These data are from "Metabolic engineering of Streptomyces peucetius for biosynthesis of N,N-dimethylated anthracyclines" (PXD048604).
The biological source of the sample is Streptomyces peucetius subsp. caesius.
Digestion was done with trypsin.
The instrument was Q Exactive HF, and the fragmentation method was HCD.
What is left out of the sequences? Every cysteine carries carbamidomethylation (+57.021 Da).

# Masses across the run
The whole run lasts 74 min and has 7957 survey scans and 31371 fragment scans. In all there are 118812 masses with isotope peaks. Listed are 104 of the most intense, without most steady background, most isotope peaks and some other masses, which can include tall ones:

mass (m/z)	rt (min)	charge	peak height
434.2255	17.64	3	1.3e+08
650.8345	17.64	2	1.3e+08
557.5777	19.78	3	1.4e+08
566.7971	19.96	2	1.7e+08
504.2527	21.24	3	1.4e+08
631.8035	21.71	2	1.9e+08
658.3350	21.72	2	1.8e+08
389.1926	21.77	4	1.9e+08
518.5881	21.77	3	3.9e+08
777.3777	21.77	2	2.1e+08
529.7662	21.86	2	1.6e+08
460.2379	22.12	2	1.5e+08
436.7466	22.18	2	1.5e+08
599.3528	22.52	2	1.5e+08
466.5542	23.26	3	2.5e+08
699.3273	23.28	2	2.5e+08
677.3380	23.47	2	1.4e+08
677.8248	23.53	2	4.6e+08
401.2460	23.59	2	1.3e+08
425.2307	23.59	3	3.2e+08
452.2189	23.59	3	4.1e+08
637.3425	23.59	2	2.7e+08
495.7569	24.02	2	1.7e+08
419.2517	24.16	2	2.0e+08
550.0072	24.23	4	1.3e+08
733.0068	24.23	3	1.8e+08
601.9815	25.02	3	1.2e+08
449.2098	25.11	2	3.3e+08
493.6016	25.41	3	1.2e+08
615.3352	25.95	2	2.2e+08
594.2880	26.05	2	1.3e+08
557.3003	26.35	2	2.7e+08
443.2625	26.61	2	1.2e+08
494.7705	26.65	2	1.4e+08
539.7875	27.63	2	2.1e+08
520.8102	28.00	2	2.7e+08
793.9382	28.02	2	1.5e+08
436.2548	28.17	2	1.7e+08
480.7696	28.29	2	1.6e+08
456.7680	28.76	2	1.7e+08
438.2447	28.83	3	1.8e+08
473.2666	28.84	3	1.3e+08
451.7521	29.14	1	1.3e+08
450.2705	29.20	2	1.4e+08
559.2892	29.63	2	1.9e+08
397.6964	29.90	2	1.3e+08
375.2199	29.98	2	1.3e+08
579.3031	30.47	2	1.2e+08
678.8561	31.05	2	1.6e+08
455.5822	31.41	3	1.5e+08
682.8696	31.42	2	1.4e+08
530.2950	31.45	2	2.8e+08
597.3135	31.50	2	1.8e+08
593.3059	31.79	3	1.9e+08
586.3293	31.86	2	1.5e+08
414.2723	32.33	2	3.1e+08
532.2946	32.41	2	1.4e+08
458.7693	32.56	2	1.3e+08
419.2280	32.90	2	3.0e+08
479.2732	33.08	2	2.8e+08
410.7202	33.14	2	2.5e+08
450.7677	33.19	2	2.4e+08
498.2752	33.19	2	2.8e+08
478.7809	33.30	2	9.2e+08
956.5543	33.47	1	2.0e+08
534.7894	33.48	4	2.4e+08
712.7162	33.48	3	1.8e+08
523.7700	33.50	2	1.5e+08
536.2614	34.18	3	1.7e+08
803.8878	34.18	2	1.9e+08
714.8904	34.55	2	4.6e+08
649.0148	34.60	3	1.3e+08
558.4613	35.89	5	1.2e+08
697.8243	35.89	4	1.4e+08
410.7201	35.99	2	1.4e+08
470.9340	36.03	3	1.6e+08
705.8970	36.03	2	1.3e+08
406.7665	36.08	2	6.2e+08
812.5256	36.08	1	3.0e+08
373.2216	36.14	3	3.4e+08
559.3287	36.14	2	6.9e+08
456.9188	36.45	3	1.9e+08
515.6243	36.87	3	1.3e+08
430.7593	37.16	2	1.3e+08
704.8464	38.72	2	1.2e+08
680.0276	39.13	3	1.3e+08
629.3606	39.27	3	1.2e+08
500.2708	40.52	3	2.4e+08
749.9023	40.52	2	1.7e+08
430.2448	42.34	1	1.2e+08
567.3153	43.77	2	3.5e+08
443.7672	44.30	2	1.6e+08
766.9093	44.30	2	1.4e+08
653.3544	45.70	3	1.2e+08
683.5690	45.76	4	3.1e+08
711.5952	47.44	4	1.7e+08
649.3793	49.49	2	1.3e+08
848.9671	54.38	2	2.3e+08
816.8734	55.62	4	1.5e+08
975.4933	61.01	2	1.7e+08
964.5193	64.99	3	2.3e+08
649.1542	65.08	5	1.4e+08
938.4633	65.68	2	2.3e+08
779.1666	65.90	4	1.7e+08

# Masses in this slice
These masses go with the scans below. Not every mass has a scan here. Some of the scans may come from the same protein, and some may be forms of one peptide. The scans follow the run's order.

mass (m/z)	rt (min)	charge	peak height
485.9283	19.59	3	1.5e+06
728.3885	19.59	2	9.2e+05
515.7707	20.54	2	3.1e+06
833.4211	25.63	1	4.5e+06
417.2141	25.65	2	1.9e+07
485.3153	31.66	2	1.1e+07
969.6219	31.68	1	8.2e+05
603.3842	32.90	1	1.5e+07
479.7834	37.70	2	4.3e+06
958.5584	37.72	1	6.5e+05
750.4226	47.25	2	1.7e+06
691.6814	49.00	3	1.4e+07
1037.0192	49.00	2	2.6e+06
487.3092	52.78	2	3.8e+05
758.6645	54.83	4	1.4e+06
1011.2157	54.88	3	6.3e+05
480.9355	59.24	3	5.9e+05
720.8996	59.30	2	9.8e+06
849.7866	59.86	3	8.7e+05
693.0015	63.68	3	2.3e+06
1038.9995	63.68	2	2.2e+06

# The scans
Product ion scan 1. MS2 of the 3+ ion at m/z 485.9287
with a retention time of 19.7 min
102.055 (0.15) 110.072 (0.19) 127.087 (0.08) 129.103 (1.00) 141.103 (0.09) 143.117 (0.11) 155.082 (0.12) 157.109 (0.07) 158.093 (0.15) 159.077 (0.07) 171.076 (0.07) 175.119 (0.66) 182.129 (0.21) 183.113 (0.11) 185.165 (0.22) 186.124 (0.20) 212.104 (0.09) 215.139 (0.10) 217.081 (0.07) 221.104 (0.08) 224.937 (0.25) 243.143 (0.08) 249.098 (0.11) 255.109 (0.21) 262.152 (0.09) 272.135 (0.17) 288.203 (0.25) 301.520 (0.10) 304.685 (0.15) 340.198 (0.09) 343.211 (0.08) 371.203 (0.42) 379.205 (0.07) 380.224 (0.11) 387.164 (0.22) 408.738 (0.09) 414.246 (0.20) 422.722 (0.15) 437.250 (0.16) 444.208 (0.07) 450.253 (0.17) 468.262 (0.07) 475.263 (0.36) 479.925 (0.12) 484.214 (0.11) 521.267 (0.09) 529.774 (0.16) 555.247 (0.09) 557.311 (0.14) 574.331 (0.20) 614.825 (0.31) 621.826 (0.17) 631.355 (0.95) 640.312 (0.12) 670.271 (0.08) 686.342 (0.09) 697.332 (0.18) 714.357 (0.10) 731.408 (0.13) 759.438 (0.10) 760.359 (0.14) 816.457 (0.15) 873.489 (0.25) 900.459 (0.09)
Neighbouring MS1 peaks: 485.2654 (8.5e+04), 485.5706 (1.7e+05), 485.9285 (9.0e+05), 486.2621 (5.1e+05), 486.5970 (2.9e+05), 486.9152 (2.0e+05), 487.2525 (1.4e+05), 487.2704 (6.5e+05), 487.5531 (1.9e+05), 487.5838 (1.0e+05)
Peak annotations: y_1 (175.119), y_2 (262.152), y_4 (475.263), y_5 (574.331), y_6 (631.355), y_7 (759.438), y_7 2+ (380.224), y_8 (816.457), y_8 2+ (408.738), y_9 (873.489), y_9 2+ (437.250), b_2 (272.135), b_3 (371.203), b_6 (640.312), b_7 (697.332), y_1-H2O (157.109), y_1-NH3 (158.093), y_5-NH3 (557.311), b_2-NH3 (255.109), a_3 (343.211), prec-H2O 3+ (479.925), internal-PG-CO (127.087), internal-PG (155.082), internal-GK (186.124), internal-PGG (212.104), internal-GGK (243.143), internal-PGGK (340.198)
Potential peptides:
1) DRVDPGGKGVNVSR, probability 95%
From: 1-phosphofructokinase (pfkB, A0ABY6I064)

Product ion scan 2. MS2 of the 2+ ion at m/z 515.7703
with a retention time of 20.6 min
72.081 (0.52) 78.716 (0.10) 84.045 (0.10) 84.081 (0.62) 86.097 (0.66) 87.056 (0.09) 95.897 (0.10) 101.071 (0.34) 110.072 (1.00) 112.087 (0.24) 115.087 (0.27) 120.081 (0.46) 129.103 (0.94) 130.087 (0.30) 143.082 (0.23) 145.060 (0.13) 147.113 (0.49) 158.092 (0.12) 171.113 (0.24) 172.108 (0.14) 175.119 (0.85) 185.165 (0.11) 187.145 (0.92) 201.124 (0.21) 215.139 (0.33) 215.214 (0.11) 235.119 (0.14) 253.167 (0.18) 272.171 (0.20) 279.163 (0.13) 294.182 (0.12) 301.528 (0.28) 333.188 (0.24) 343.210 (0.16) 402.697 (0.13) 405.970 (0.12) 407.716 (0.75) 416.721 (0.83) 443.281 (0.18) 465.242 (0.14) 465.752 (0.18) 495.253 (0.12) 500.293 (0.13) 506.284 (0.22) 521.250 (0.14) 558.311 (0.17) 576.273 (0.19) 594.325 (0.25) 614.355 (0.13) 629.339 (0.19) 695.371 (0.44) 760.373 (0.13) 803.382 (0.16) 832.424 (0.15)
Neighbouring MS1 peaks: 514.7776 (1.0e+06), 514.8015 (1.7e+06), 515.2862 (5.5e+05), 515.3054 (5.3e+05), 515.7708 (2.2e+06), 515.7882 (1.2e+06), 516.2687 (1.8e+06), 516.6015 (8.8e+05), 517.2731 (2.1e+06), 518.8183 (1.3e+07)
Peak annotations: y_1 (147.113), y_2 (294.182), y_4 (495.253), y_5 (594.325), y_6 (695.371), y_7 (832.424), y_7 2+ (416.721), y_8 2+ (465.242), y_1-H2O (129.103), y_1-NH3 (130.087), y_7-H2O 2+ (407.716), a_2 (171.113), immonium V (72.081), immonium K-NH3 (84.081), immonium N (87.056), immonium H (110.072), immonium F (120.081)
Potential peptides:
1) TPHTVNSFK, probability 99%
From: Peptidylprolyl isomerase (OGH68_06200, A0ABY6I294)

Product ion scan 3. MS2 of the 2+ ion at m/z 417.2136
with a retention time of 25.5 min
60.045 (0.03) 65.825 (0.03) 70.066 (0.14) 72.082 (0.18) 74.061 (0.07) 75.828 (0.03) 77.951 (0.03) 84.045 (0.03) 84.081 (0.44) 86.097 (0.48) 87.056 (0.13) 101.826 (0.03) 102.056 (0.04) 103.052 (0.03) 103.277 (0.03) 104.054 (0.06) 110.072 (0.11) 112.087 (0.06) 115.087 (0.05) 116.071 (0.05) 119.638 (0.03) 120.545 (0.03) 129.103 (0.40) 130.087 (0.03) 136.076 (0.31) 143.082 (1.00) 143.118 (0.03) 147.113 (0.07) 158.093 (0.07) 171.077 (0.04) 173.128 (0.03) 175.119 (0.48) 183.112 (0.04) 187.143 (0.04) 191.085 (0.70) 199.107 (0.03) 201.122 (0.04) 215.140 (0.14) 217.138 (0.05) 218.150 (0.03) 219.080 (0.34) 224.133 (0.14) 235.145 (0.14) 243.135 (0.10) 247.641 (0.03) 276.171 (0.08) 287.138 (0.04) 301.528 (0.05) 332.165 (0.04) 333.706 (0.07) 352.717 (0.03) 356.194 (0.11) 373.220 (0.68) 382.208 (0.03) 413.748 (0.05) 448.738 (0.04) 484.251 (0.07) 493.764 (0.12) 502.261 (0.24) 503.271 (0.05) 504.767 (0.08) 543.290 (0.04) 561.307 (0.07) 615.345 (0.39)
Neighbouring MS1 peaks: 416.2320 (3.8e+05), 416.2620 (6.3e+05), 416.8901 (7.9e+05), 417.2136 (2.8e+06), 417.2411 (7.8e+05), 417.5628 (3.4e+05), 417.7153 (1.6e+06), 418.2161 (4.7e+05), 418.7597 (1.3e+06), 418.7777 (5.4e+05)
Peak annotations: y_1 (175.119), y_2 (276.171), y_3 (373.220), y_4 (502.261), y_5 (615.345), b_2 (219.080), b_3 (332.165), y_1-NH3 (158.093), y_3-NH3 (356.194), y_4-H2O (484.251), a_1 (60.045), a_2 (191.085), internal-PT (199.107), internal-LE-CO (215.140), internal-LE (243.135), immonium P (70.066), immonium T (74.061), immonium E-H2O (84.045), immonium L/I (86.097), immonium E (102.056), immonium M (104.054), immonium R-NH3 (112.087)
Potential peptides:
1) SMLEPTR, probability 99%

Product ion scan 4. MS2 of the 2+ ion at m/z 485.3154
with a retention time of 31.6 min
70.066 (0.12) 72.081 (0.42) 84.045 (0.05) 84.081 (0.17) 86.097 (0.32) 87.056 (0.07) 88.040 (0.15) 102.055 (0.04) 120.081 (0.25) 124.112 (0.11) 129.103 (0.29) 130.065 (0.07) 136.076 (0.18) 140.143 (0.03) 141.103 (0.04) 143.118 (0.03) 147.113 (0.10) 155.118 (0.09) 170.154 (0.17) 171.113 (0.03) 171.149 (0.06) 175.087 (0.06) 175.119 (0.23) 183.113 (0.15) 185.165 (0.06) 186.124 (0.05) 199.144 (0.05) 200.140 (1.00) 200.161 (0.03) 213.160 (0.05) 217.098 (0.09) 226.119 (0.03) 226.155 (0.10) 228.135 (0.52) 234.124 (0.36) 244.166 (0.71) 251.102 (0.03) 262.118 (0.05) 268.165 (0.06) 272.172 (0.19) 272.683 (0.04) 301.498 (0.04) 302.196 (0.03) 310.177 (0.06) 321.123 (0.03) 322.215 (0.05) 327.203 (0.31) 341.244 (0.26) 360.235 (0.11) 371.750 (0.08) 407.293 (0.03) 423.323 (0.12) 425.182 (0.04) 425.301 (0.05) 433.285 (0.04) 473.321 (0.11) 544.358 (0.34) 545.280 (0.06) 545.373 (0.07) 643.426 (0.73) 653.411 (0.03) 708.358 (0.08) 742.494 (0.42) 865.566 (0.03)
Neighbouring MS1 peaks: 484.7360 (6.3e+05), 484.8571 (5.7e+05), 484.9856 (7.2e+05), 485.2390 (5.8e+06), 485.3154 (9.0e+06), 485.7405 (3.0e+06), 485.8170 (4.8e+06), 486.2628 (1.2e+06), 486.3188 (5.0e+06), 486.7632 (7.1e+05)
Peak annotations: y_1 (175.119), y_3 (360.235), y_4 (473.321), y_5 (544.358), y_5 2+ (272.683), y_6 (643.426), y_6 2+ (322.215), y_7 (742.494), y_7 2+ (371.750), b_2 (228.135), b_3 (327.203), b_3-NH3 (310.177), a_1 (87.056), a_2 (200.140), internal-VA-CO (143.118), internal-VA (171.113), internal-VV-CO (171.149), internal-LV-CO (185.165), internal-GK (186.124), internal-VV (199.144), internal-LV (213.160), immonium V (72.081), immonium K-NH3 (84.081), immonium L/I (86.097)
Potential peptides:
1) NLVVAIGKR, probability 99%

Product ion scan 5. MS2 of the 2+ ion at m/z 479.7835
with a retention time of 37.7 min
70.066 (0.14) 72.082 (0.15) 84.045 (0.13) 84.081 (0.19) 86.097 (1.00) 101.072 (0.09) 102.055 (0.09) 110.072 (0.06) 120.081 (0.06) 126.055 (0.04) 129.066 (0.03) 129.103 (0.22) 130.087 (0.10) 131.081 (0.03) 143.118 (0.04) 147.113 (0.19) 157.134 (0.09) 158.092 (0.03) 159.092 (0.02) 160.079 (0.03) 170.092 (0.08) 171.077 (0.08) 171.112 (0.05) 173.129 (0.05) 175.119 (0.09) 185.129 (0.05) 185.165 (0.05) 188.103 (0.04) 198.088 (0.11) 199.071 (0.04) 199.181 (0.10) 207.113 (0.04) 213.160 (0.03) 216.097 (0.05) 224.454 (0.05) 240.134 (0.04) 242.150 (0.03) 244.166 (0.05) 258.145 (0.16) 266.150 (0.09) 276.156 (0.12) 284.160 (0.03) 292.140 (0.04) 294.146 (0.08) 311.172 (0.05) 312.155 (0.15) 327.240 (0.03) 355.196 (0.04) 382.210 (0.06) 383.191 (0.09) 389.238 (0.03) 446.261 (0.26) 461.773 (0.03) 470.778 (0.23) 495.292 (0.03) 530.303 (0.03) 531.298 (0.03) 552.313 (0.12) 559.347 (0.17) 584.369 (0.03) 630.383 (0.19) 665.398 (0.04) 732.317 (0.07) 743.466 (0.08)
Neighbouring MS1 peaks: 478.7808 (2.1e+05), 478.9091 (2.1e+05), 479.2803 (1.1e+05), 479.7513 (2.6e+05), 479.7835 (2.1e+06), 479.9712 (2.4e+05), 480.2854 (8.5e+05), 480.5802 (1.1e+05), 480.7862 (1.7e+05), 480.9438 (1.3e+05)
Peak annotations: y_1 (147.113), y_2 (276.156), y_3 (389.238), y_4 (446.261), y_5 (559.347), y_6 (630.383), y_7 (743.466), b_2 (216.097), y_1-H2O (129.103), y_1-NH3 (130.087), y_2-H2O (258.145), b_2-H2O (198.088), b_2-NH3 (199.071), b_3-H2O (311.172), b_3-NH3 (312.155), b_4-H2O (382.210), b_4-NH3 (383.191), b_5-H2O (495.292), b_6-H2O (552.313), b_7-H2O (665.398), a_1 (101.072), a_2 (188.103), prec-H2O 2+ (470.778), internal-LG-CO (143.118), internal-LA-CO (157.134), internal-LG (171.112), internal-LA (185.129), internal-ALG (242.150), immonium E-H2O (84.045), immonium K-NH3 (84.081), immonium L/I (86.097), immonium E (102.055)
Potential peptides:
1) QSLALGLEK, probability 99%

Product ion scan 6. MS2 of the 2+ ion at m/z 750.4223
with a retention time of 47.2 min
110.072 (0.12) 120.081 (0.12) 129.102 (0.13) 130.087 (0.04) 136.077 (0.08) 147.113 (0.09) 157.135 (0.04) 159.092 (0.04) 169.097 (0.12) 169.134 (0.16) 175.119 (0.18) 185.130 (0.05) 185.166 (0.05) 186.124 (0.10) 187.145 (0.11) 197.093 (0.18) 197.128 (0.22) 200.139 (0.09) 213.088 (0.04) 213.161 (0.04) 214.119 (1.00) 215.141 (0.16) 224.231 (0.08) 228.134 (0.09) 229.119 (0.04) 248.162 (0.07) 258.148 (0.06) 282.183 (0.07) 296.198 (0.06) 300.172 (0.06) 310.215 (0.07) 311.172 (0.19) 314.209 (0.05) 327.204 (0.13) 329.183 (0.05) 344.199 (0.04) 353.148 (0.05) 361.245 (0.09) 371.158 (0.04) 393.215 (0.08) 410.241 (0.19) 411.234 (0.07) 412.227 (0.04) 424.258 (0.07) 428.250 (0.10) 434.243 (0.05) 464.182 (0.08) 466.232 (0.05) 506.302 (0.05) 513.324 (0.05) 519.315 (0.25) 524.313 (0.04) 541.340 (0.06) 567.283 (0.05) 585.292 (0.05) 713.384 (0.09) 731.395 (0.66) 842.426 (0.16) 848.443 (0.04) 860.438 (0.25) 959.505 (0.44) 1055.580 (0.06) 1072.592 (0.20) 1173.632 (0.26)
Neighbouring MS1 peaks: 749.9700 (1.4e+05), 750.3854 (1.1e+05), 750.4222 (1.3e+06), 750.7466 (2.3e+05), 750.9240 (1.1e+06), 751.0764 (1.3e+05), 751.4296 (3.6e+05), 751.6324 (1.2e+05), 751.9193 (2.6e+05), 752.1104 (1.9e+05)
Peak annotations: y_1 (147.113), y_2 (248.162), y_3 (361.245), y_5 (519.315), y_7 (731.395), y_8 (860.438), y_9 (959.505), y_10 (1072.592), y_11 (1173.632), b_2 (214.119), b_3 (327.204), b_4 (428.250), b_5 (541.340), y_1-H2O (129.102), y_1-NH3 (130.087), y_7-H2O (713.384), y_8-H2O (842.426), b_2-NH3 (197.093), b_4-H2O (410.241), b_5-NH3 (524.313), a_2 (186.124), internal-LV-CO (185.166), internal-IT-CO (187.145), internal-IT-H2O (197.128), internal-NI-CO (200.139), internal-PD (213.088), internal-LV (213.161), internal-IT (215.141), internal-NI (228.134), internal-VE (229.119), internal-TLV-H2O (296.198), internal-NIT-H2O (311.172), internal-TLV (314.209), internal-NIT (329.183), internal-PDGT (371.158), internal-PDGTLT (585.292)
Potential peptides:
1) VNITLVEPDGTLTK, probability 99%
From: 1-phosphofructokinase (pfkB, A0ABY6I064)

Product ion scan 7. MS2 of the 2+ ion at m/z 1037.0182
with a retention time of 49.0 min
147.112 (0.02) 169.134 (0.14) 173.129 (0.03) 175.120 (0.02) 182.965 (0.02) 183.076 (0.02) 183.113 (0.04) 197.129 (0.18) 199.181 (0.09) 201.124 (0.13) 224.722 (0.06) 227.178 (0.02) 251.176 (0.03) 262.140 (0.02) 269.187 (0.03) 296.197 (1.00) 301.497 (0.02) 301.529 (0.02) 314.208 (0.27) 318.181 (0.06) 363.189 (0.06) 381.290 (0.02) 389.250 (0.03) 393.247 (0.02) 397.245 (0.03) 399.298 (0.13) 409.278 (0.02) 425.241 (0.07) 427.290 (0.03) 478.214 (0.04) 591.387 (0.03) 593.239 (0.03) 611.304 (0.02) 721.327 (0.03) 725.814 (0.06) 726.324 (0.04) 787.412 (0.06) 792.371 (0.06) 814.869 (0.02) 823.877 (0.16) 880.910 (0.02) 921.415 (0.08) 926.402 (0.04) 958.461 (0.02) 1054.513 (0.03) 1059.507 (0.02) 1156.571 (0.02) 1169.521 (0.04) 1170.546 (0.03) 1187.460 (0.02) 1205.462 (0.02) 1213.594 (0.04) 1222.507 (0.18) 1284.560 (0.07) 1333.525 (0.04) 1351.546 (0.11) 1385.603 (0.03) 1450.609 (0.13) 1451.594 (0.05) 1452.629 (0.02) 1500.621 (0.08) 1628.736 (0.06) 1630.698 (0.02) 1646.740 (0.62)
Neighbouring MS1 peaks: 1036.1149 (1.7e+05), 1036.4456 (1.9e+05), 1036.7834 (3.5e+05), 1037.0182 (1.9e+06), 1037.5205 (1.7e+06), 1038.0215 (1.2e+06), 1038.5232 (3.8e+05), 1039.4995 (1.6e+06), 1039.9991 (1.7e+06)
Peak annotations: y_1 (147.112), y_2 (262.140), y_3 (363.189), y_4 (478.214), y_5 (593.239), y_6 (721.327), y_7 (792.371), y_8 (921.415), y_11 (1222.507), y_12 (1351.546), y_13 (1450.609), y_13 2+ (725.814), y_15 (1646.740), y_15 2+ (823.877), b_2 (201.124), b_3 (314.208), b_4 (427.290), y_11-NH3 (1205.462), y_12-H2O (1333.525), y_15-H2O (1628.736), y_15-H2O 2+ (814.869), b_2-H2O (183.113), b_3-H2O (296.197), b_4-H2O (409.278), a_2 (173.129), a_4 (399.298), internal-PV-CO (169.134), internal-PV (197.129), internal-PVVE (425.241), internal-PVVEGE (611.304)
Potential peptides:
1) LSLIPVVEGEDEAKDDTDK, probability 99%

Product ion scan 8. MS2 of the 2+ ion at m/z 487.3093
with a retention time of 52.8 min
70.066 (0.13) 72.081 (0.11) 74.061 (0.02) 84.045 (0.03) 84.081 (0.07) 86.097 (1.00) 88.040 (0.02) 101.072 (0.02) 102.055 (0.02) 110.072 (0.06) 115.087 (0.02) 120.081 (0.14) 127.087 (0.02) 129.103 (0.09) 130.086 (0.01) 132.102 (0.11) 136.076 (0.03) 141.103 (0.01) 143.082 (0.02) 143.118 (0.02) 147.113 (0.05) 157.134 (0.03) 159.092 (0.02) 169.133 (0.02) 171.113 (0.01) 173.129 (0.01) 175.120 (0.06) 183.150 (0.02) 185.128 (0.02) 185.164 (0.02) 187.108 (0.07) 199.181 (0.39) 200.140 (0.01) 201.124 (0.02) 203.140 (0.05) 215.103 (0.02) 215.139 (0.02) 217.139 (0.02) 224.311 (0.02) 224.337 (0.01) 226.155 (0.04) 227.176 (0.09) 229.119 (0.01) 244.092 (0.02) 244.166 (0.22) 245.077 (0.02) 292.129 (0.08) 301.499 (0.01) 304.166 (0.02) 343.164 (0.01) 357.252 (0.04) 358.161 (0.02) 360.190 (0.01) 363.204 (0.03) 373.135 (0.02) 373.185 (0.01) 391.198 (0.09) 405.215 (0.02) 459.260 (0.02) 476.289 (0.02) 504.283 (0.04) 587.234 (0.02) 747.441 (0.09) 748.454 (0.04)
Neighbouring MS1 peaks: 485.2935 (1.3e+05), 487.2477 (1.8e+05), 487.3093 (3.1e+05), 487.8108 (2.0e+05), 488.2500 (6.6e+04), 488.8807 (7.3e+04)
Peak annotations: y_1 (147.113), y_2 (244.166), y_3 (357.252), y_7 (747.441), b_2 (227.176), y_1-H2O (129.103), y_1-NH3 (130.086), y_2-H2O (226.155), a_2 (199.181), internal-LS-CO (173.129), internal-LS (201.124), internal-SGF (292.129), internal-GFV (304.166), internal-SGFV (391.198), internal-LSGF (405.215), immonium P (70.066), immonium V (72.081), immonium K-NH3 (84.081), immonium L/I (86.097), immonium F (120.081)
Potential peptides:
1) LLSGFVLPK, probability 98%
From: HpcH/HpaI aldolase/citrate lyase family protein (OGH68_10675, A0ABY6I4K9)

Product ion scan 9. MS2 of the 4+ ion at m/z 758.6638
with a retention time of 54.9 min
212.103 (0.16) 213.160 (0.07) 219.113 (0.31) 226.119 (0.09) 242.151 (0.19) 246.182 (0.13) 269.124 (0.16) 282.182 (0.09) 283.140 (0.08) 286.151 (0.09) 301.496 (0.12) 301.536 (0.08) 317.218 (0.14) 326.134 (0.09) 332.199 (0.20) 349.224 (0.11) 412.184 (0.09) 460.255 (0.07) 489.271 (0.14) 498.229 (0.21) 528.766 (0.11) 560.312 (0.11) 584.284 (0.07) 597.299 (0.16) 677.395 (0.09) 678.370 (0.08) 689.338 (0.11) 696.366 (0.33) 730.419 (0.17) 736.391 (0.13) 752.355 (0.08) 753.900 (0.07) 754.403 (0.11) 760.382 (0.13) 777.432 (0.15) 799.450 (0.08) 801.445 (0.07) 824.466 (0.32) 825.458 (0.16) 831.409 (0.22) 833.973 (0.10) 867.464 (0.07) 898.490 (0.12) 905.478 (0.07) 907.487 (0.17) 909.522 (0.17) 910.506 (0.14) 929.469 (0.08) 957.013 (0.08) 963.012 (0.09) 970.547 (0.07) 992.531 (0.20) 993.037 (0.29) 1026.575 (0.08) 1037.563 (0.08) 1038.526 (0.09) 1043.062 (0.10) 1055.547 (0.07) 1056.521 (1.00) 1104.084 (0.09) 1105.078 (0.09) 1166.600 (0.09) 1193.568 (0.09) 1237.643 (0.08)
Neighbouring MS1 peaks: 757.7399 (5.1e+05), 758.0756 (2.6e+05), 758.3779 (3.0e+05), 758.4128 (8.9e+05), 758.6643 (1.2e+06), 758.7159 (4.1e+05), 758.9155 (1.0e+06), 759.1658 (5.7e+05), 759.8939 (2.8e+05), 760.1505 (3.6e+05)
Peak annotations: y_2 (246.182), y_3 (317.218), y_5 (489.271), y_10 (970.547), y_14 2+ (677.395), y_16 2+ (777.432), y_17 2+ (833.973), y_18 2+ (898.490), y_19 2+ (963.012), y_21 2+ (1055.547), y_22 2+ (1104.084), y_22 3+ (736.391), b_2 (286.151), b_4 (498.229), b_5 (597.299), b_6 (696.366), b_7 (824.466), b_26 3+ (905.478), y_17-NH3 2+ (825.458), b_2-NH3 (269.124), prec-H2O 4+ (753.900), internal-PLA (282.182), internal-PNA (283.140), internal-PNAE (412.184)
Potential peptides:
1) ERPDVVKPNAEELAEAVGRPLATVGDAVK with an M+1 precursor, probability 99%
From: 1-phosphofructokinase (pfkB, A0ABY6I064)

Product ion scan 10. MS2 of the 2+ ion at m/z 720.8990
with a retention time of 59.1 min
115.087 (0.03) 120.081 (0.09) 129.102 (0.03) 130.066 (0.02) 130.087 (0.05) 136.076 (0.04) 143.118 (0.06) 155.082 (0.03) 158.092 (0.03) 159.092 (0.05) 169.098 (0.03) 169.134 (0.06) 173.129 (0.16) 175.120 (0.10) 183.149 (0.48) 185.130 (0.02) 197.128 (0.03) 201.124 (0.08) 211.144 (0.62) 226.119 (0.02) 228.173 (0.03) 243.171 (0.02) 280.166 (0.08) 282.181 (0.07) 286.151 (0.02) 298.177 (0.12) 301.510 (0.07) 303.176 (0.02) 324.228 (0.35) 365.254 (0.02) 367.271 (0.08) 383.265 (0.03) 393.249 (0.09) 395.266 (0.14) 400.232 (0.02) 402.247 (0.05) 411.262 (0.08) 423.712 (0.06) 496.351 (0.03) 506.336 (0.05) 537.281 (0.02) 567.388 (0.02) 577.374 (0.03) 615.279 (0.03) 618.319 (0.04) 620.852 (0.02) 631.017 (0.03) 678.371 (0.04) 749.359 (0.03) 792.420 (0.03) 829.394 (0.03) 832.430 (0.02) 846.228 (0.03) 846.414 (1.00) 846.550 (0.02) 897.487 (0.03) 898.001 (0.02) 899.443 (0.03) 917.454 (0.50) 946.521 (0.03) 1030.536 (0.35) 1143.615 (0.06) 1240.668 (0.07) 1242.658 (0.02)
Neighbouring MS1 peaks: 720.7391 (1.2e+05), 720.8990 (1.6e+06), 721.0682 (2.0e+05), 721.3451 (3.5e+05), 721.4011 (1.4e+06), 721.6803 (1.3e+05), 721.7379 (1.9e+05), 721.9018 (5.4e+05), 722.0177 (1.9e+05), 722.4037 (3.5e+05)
Peak annotations: y_1 (175.120), y_3 (303.176), y_4 (402.247), y_6 (618.319), y_7 (749.359), y_8 (846.414), y_8 2+ (423.712), y_9 (917.454), y_10 (1030.536), y_11 (1143.615), y_12 (1240.668), b_2 (201.124), b_3 (298.177), b_4 (411.262), y_1-NH3 (158.092), y_3-NH3 (286.151), y_8-NH3 (829.394), y_9-H2O (899.443), b_3-H2O (280.166), b_4-H2O (393.249), b_5-H2O (506.336), b_6-H2O (577.374), a_2 (173.129), a_4 (383.265), internal-AP (169.098), internal-LP-CO (183.149), internal-LA (185.130), internal-LP (211.144), internal-LAP (282.181), internal-LPL (324.228), internal-PLLA (395.266), internal-PMSEVA (615.279)
Potential peptides:
1) SLPLLAPMSEVAGR, probability 99%

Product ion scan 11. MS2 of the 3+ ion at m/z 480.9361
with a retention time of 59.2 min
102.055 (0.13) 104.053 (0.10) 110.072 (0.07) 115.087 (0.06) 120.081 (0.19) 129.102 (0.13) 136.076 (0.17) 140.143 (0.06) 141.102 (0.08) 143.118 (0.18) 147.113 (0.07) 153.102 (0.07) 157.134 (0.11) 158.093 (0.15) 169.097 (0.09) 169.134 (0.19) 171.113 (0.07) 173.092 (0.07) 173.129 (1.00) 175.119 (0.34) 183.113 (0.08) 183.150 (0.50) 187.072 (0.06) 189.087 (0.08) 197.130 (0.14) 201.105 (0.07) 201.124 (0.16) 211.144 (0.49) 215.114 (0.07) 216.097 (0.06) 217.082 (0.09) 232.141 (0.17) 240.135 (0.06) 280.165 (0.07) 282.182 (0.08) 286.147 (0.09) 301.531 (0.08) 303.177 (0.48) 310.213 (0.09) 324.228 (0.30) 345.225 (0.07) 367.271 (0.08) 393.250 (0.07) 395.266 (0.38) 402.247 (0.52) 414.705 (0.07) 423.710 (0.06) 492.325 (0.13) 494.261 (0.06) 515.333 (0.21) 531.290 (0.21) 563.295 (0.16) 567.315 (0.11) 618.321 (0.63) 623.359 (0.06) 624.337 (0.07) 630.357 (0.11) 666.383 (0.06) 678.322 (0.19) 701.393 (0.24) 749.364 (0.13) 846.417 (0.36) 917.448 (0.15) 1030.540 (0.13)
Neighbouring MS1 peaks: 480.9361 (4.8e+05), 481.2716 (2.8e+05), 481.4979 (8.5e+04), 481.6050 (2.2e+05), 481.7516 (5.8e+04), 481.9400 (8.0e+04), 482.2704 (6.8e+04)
The same neutral mass as scan 10, in a different charge state and at about the same time. Recurring here: scan 10's y_3, y_4, y_6, y_7, y_8, y_8 2+, y_9 and y_10.
Peak annotations: y_1 (175.119), y_2 (232.141), y_3 (303.177), y_4 (402.247), y_5 (531.290), y_6 (618.321), y_7 (749.364), y_8 (846.417), y_8 2+ (423.710), y_9 (917.448), y_10 (1030.540), b_2 (201.124), y_1-NH3 (158.093), y_2-NH3 (215.114), y_8-H2O 2+ (414.705), b_2-H2O (183.113), b_3-H2O (280.165), b_4-H2O (393.250), a_2 (173.129), internal-AP-CO (141.102), internal-VA-CO (143.118), internal-AP (169.097), internal-VA (171.113), internal-LP-CO (183.150), internal-SE-CO (189.087), internal-LP (211.144), internal-SE (217.082), internal-LAP (282.182), internal-LPL (324.228), internal-PLLA (395.266), internal-PLLAPM (623.359), immonium E (102.055), immonium M (104.053)
Potential peptides:
1) SLPLLAPMSEVAGR, probability 99%

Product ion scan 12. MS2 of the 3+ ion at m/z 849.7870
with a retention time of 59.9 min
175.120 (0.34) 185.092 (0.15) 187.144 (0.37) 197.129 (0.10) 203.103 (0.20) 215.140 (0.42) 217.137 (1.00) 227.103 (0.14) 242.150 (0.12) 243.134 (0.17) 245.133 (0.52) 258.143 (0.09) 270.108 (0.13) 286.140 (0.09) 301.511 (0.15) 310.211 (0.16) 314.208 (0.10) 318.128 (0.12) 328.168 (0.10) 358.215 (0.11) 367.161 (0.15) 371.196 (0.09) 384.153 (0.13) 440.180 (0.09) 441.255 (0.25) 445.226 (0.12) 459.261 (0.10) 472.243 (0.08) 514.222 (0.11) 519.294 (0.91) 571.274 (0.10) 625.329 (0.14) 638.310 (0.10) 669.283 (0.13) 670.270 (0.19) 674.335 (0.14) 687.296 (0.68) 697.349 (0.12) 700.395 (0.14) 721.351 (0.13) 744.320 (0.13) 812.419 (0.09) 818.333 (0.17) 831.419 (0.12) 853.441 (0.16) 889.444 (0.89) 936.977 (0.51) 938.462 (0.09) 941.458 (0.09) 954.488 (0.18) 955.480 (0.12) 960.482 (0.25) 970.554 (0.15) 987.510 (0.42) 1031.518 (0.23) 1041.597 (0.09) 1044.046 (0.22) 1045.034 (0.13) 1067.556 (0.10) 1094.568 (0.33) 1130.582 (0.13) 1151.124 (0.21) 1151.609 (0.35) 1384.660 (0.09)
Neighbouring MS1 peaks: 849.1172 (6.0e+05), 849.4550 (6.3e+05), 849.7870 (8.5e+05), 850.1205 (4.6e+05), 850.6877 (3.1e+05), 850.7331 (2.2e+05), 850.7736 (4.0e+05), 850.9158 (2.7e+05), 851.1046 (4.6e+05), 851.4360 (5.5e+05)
Peak annotations: y_1 (175.120), y_6 (700.395), y_10 2+ (625.329), y_14 2+ (831.419), y_16 2+ (936.977), y_17 2+ (987.510), y_18 2+ (1044.046), y_19 2+ (1094.568), y_20 2+ (1151.124), b_2 (245.133), b_3 (358.215), b_4 (459.261), y_4-H2O (472.243), y_7-NH3 (812.419), y_11-NH3 2+ (674.335), b_4-H2O (441.255), a_2 (217.137)
Potential peptides:
1) MILTITPNPSLDRTYELPSLDR with an M+2 precursor, probability 90%
From: 1-phosphofructokinase (pfkB, A0ABY6I064)

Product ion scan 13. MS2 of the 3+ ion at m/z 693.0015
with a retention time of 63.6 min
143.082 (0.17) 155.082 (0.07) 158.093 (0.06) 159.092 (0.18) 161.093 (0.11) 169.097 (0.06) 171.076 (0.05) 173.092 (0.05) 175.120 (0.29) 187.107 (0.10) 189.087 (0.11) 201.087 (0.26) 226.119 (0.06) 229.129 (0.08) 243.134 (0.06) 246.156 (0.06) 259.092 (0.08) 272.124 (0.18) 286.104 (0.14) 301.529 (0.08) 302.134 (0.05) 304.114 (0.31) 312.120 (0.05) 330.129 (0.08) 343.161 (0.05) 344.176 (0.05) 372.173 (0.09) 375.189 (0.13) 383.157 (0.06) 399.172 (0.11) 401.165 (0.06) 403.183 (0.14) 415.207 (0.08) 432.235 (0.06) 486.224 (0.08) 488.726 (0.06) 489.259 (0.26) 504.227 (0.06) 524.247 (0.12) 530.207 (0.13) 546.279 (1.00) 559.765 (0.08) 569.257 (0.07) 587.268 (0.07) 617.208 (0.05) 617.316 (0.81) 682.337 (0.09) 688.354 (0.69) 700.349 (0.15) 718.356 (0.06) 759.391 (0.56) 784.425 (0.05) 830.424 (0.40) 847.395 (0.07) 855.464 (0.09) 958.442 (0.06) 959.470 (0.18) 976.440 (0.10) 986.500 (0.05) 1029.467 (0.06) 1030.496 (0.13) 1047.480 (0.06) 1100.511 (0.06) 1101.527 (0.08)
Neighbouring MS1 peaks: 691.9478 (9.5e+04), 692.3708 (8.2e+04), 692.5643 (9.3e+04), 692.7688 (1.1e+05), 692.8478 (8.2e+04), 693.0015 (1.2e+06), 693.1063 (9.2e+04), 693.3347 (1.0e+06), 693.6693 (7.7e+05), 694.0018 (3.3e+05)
Peak annotations: y_1 (175.120), y_2 (246.156), y_3 (432.235), y_4 (489.259), y_5 (546.279), y_6 (617.316), y_7 (688.354), y_8 (759.391), y_9 (830.424), y_10 (959.470), y_11 (1030.496), y_12 (1101.527), b_2 (189.087), b_3 (304.114), b_4 (403.183), b_5 (504.227), b_7 (718.356), b_8 (847.395), b_9 (976.440), b_10 (1047.480), y_1-NH3 (158.093), y_2-NH3 (229.129), y_3-NH3 (415.207), b_2-H2O (171.076), b_3-H2O (286.104), b_5-H2O (486.224), b_6-H2O (587.268), b_7-H2O (700.349), b_9-H2O (958.442), b_10-H2O (1029.467), b_11-H2O (1100.511), a_2 (161.093), a_4 (375.189), internal-AA (143.082), internal-EA-CO (173.092), internal-EA (201.087), internal-IE (243.134), internal-EE (259.092), internal-EAA (272.124), internal-SDV (302.134), internal-EEA-H2O (312.120), internal-EEA (330.129), internal-AAEA (343.161), internal-EEAA (401.165), immonium W (159.092)
Potential peptides:
1) TSDVTTIEEAAEAAAAGGWAR, probability 99%

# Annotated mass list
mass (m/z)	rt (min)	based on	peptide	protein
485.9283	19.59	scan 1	DRVDPGGKGVNVSR	pfkB
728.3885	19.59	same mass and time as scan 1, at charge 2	DRVDPGGKGVNVSR	pfkB
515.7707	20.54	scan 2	TPHTVNSFK	Peptidylprolyl isomerase (A0ABY6I294)
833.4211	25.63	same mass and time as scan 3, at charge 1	SMLEPTR	-
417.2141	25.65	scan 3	SMLEPTR	-
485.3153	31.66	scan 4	NLVVAIGKR	-
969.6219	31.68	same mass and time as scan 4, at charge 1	NLVVAIGKR	-
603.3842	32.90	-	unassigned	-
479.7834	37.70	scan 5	QSLALGLEK	-
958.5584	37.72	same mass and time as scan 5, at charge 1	QSLALGLEK	-
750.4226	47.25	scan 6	VNITLVEPDGTLTK	pfkB
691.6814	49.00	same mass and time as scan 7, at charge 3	LSLIPVVEGEDEAKDDTDK	-
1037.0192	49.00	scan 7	LSLIPVVEGEDEAKDDTDK	-
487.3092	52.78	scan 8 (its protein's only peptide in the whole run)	LLSGFVLPK	HpcH/HpaI aldolase/citrate lyase family protein (A0ABY6I4K9) (rests on one peptide)
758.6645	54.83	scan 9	ERPDVVKPNAEELAEAVGRPLATVGDAVK with an M+1 precursor	pfkB
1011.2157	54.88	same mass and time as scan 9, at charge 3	ERPDVVKPNAEELAEAVGRPLATVGDAVK with an M+1 precursor	pfkB
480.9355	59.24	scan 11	SLPLLAPMSEVAGR	-
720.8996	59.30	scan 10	SLPLLAPMSEVAGR	-
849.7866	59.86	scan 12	MILTITPNPSLDRTYELPSLDR with an M+2 precursor	pfkB
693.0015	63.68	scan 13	TSDVTTIEEAAEAAAAGGWAR	-
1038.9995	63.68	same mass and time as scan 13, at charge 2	TSDVTTIEEAAEAAAAGGWAR	-

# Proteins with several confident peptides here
- Scans 1, 6, 9 and 12: 4 peptides of 1-phosphofructokinase (pfkB, A0ABY6I064). These scans cover residues 1-22, 31-44, 89-102 and 176-204 of its 315 residues.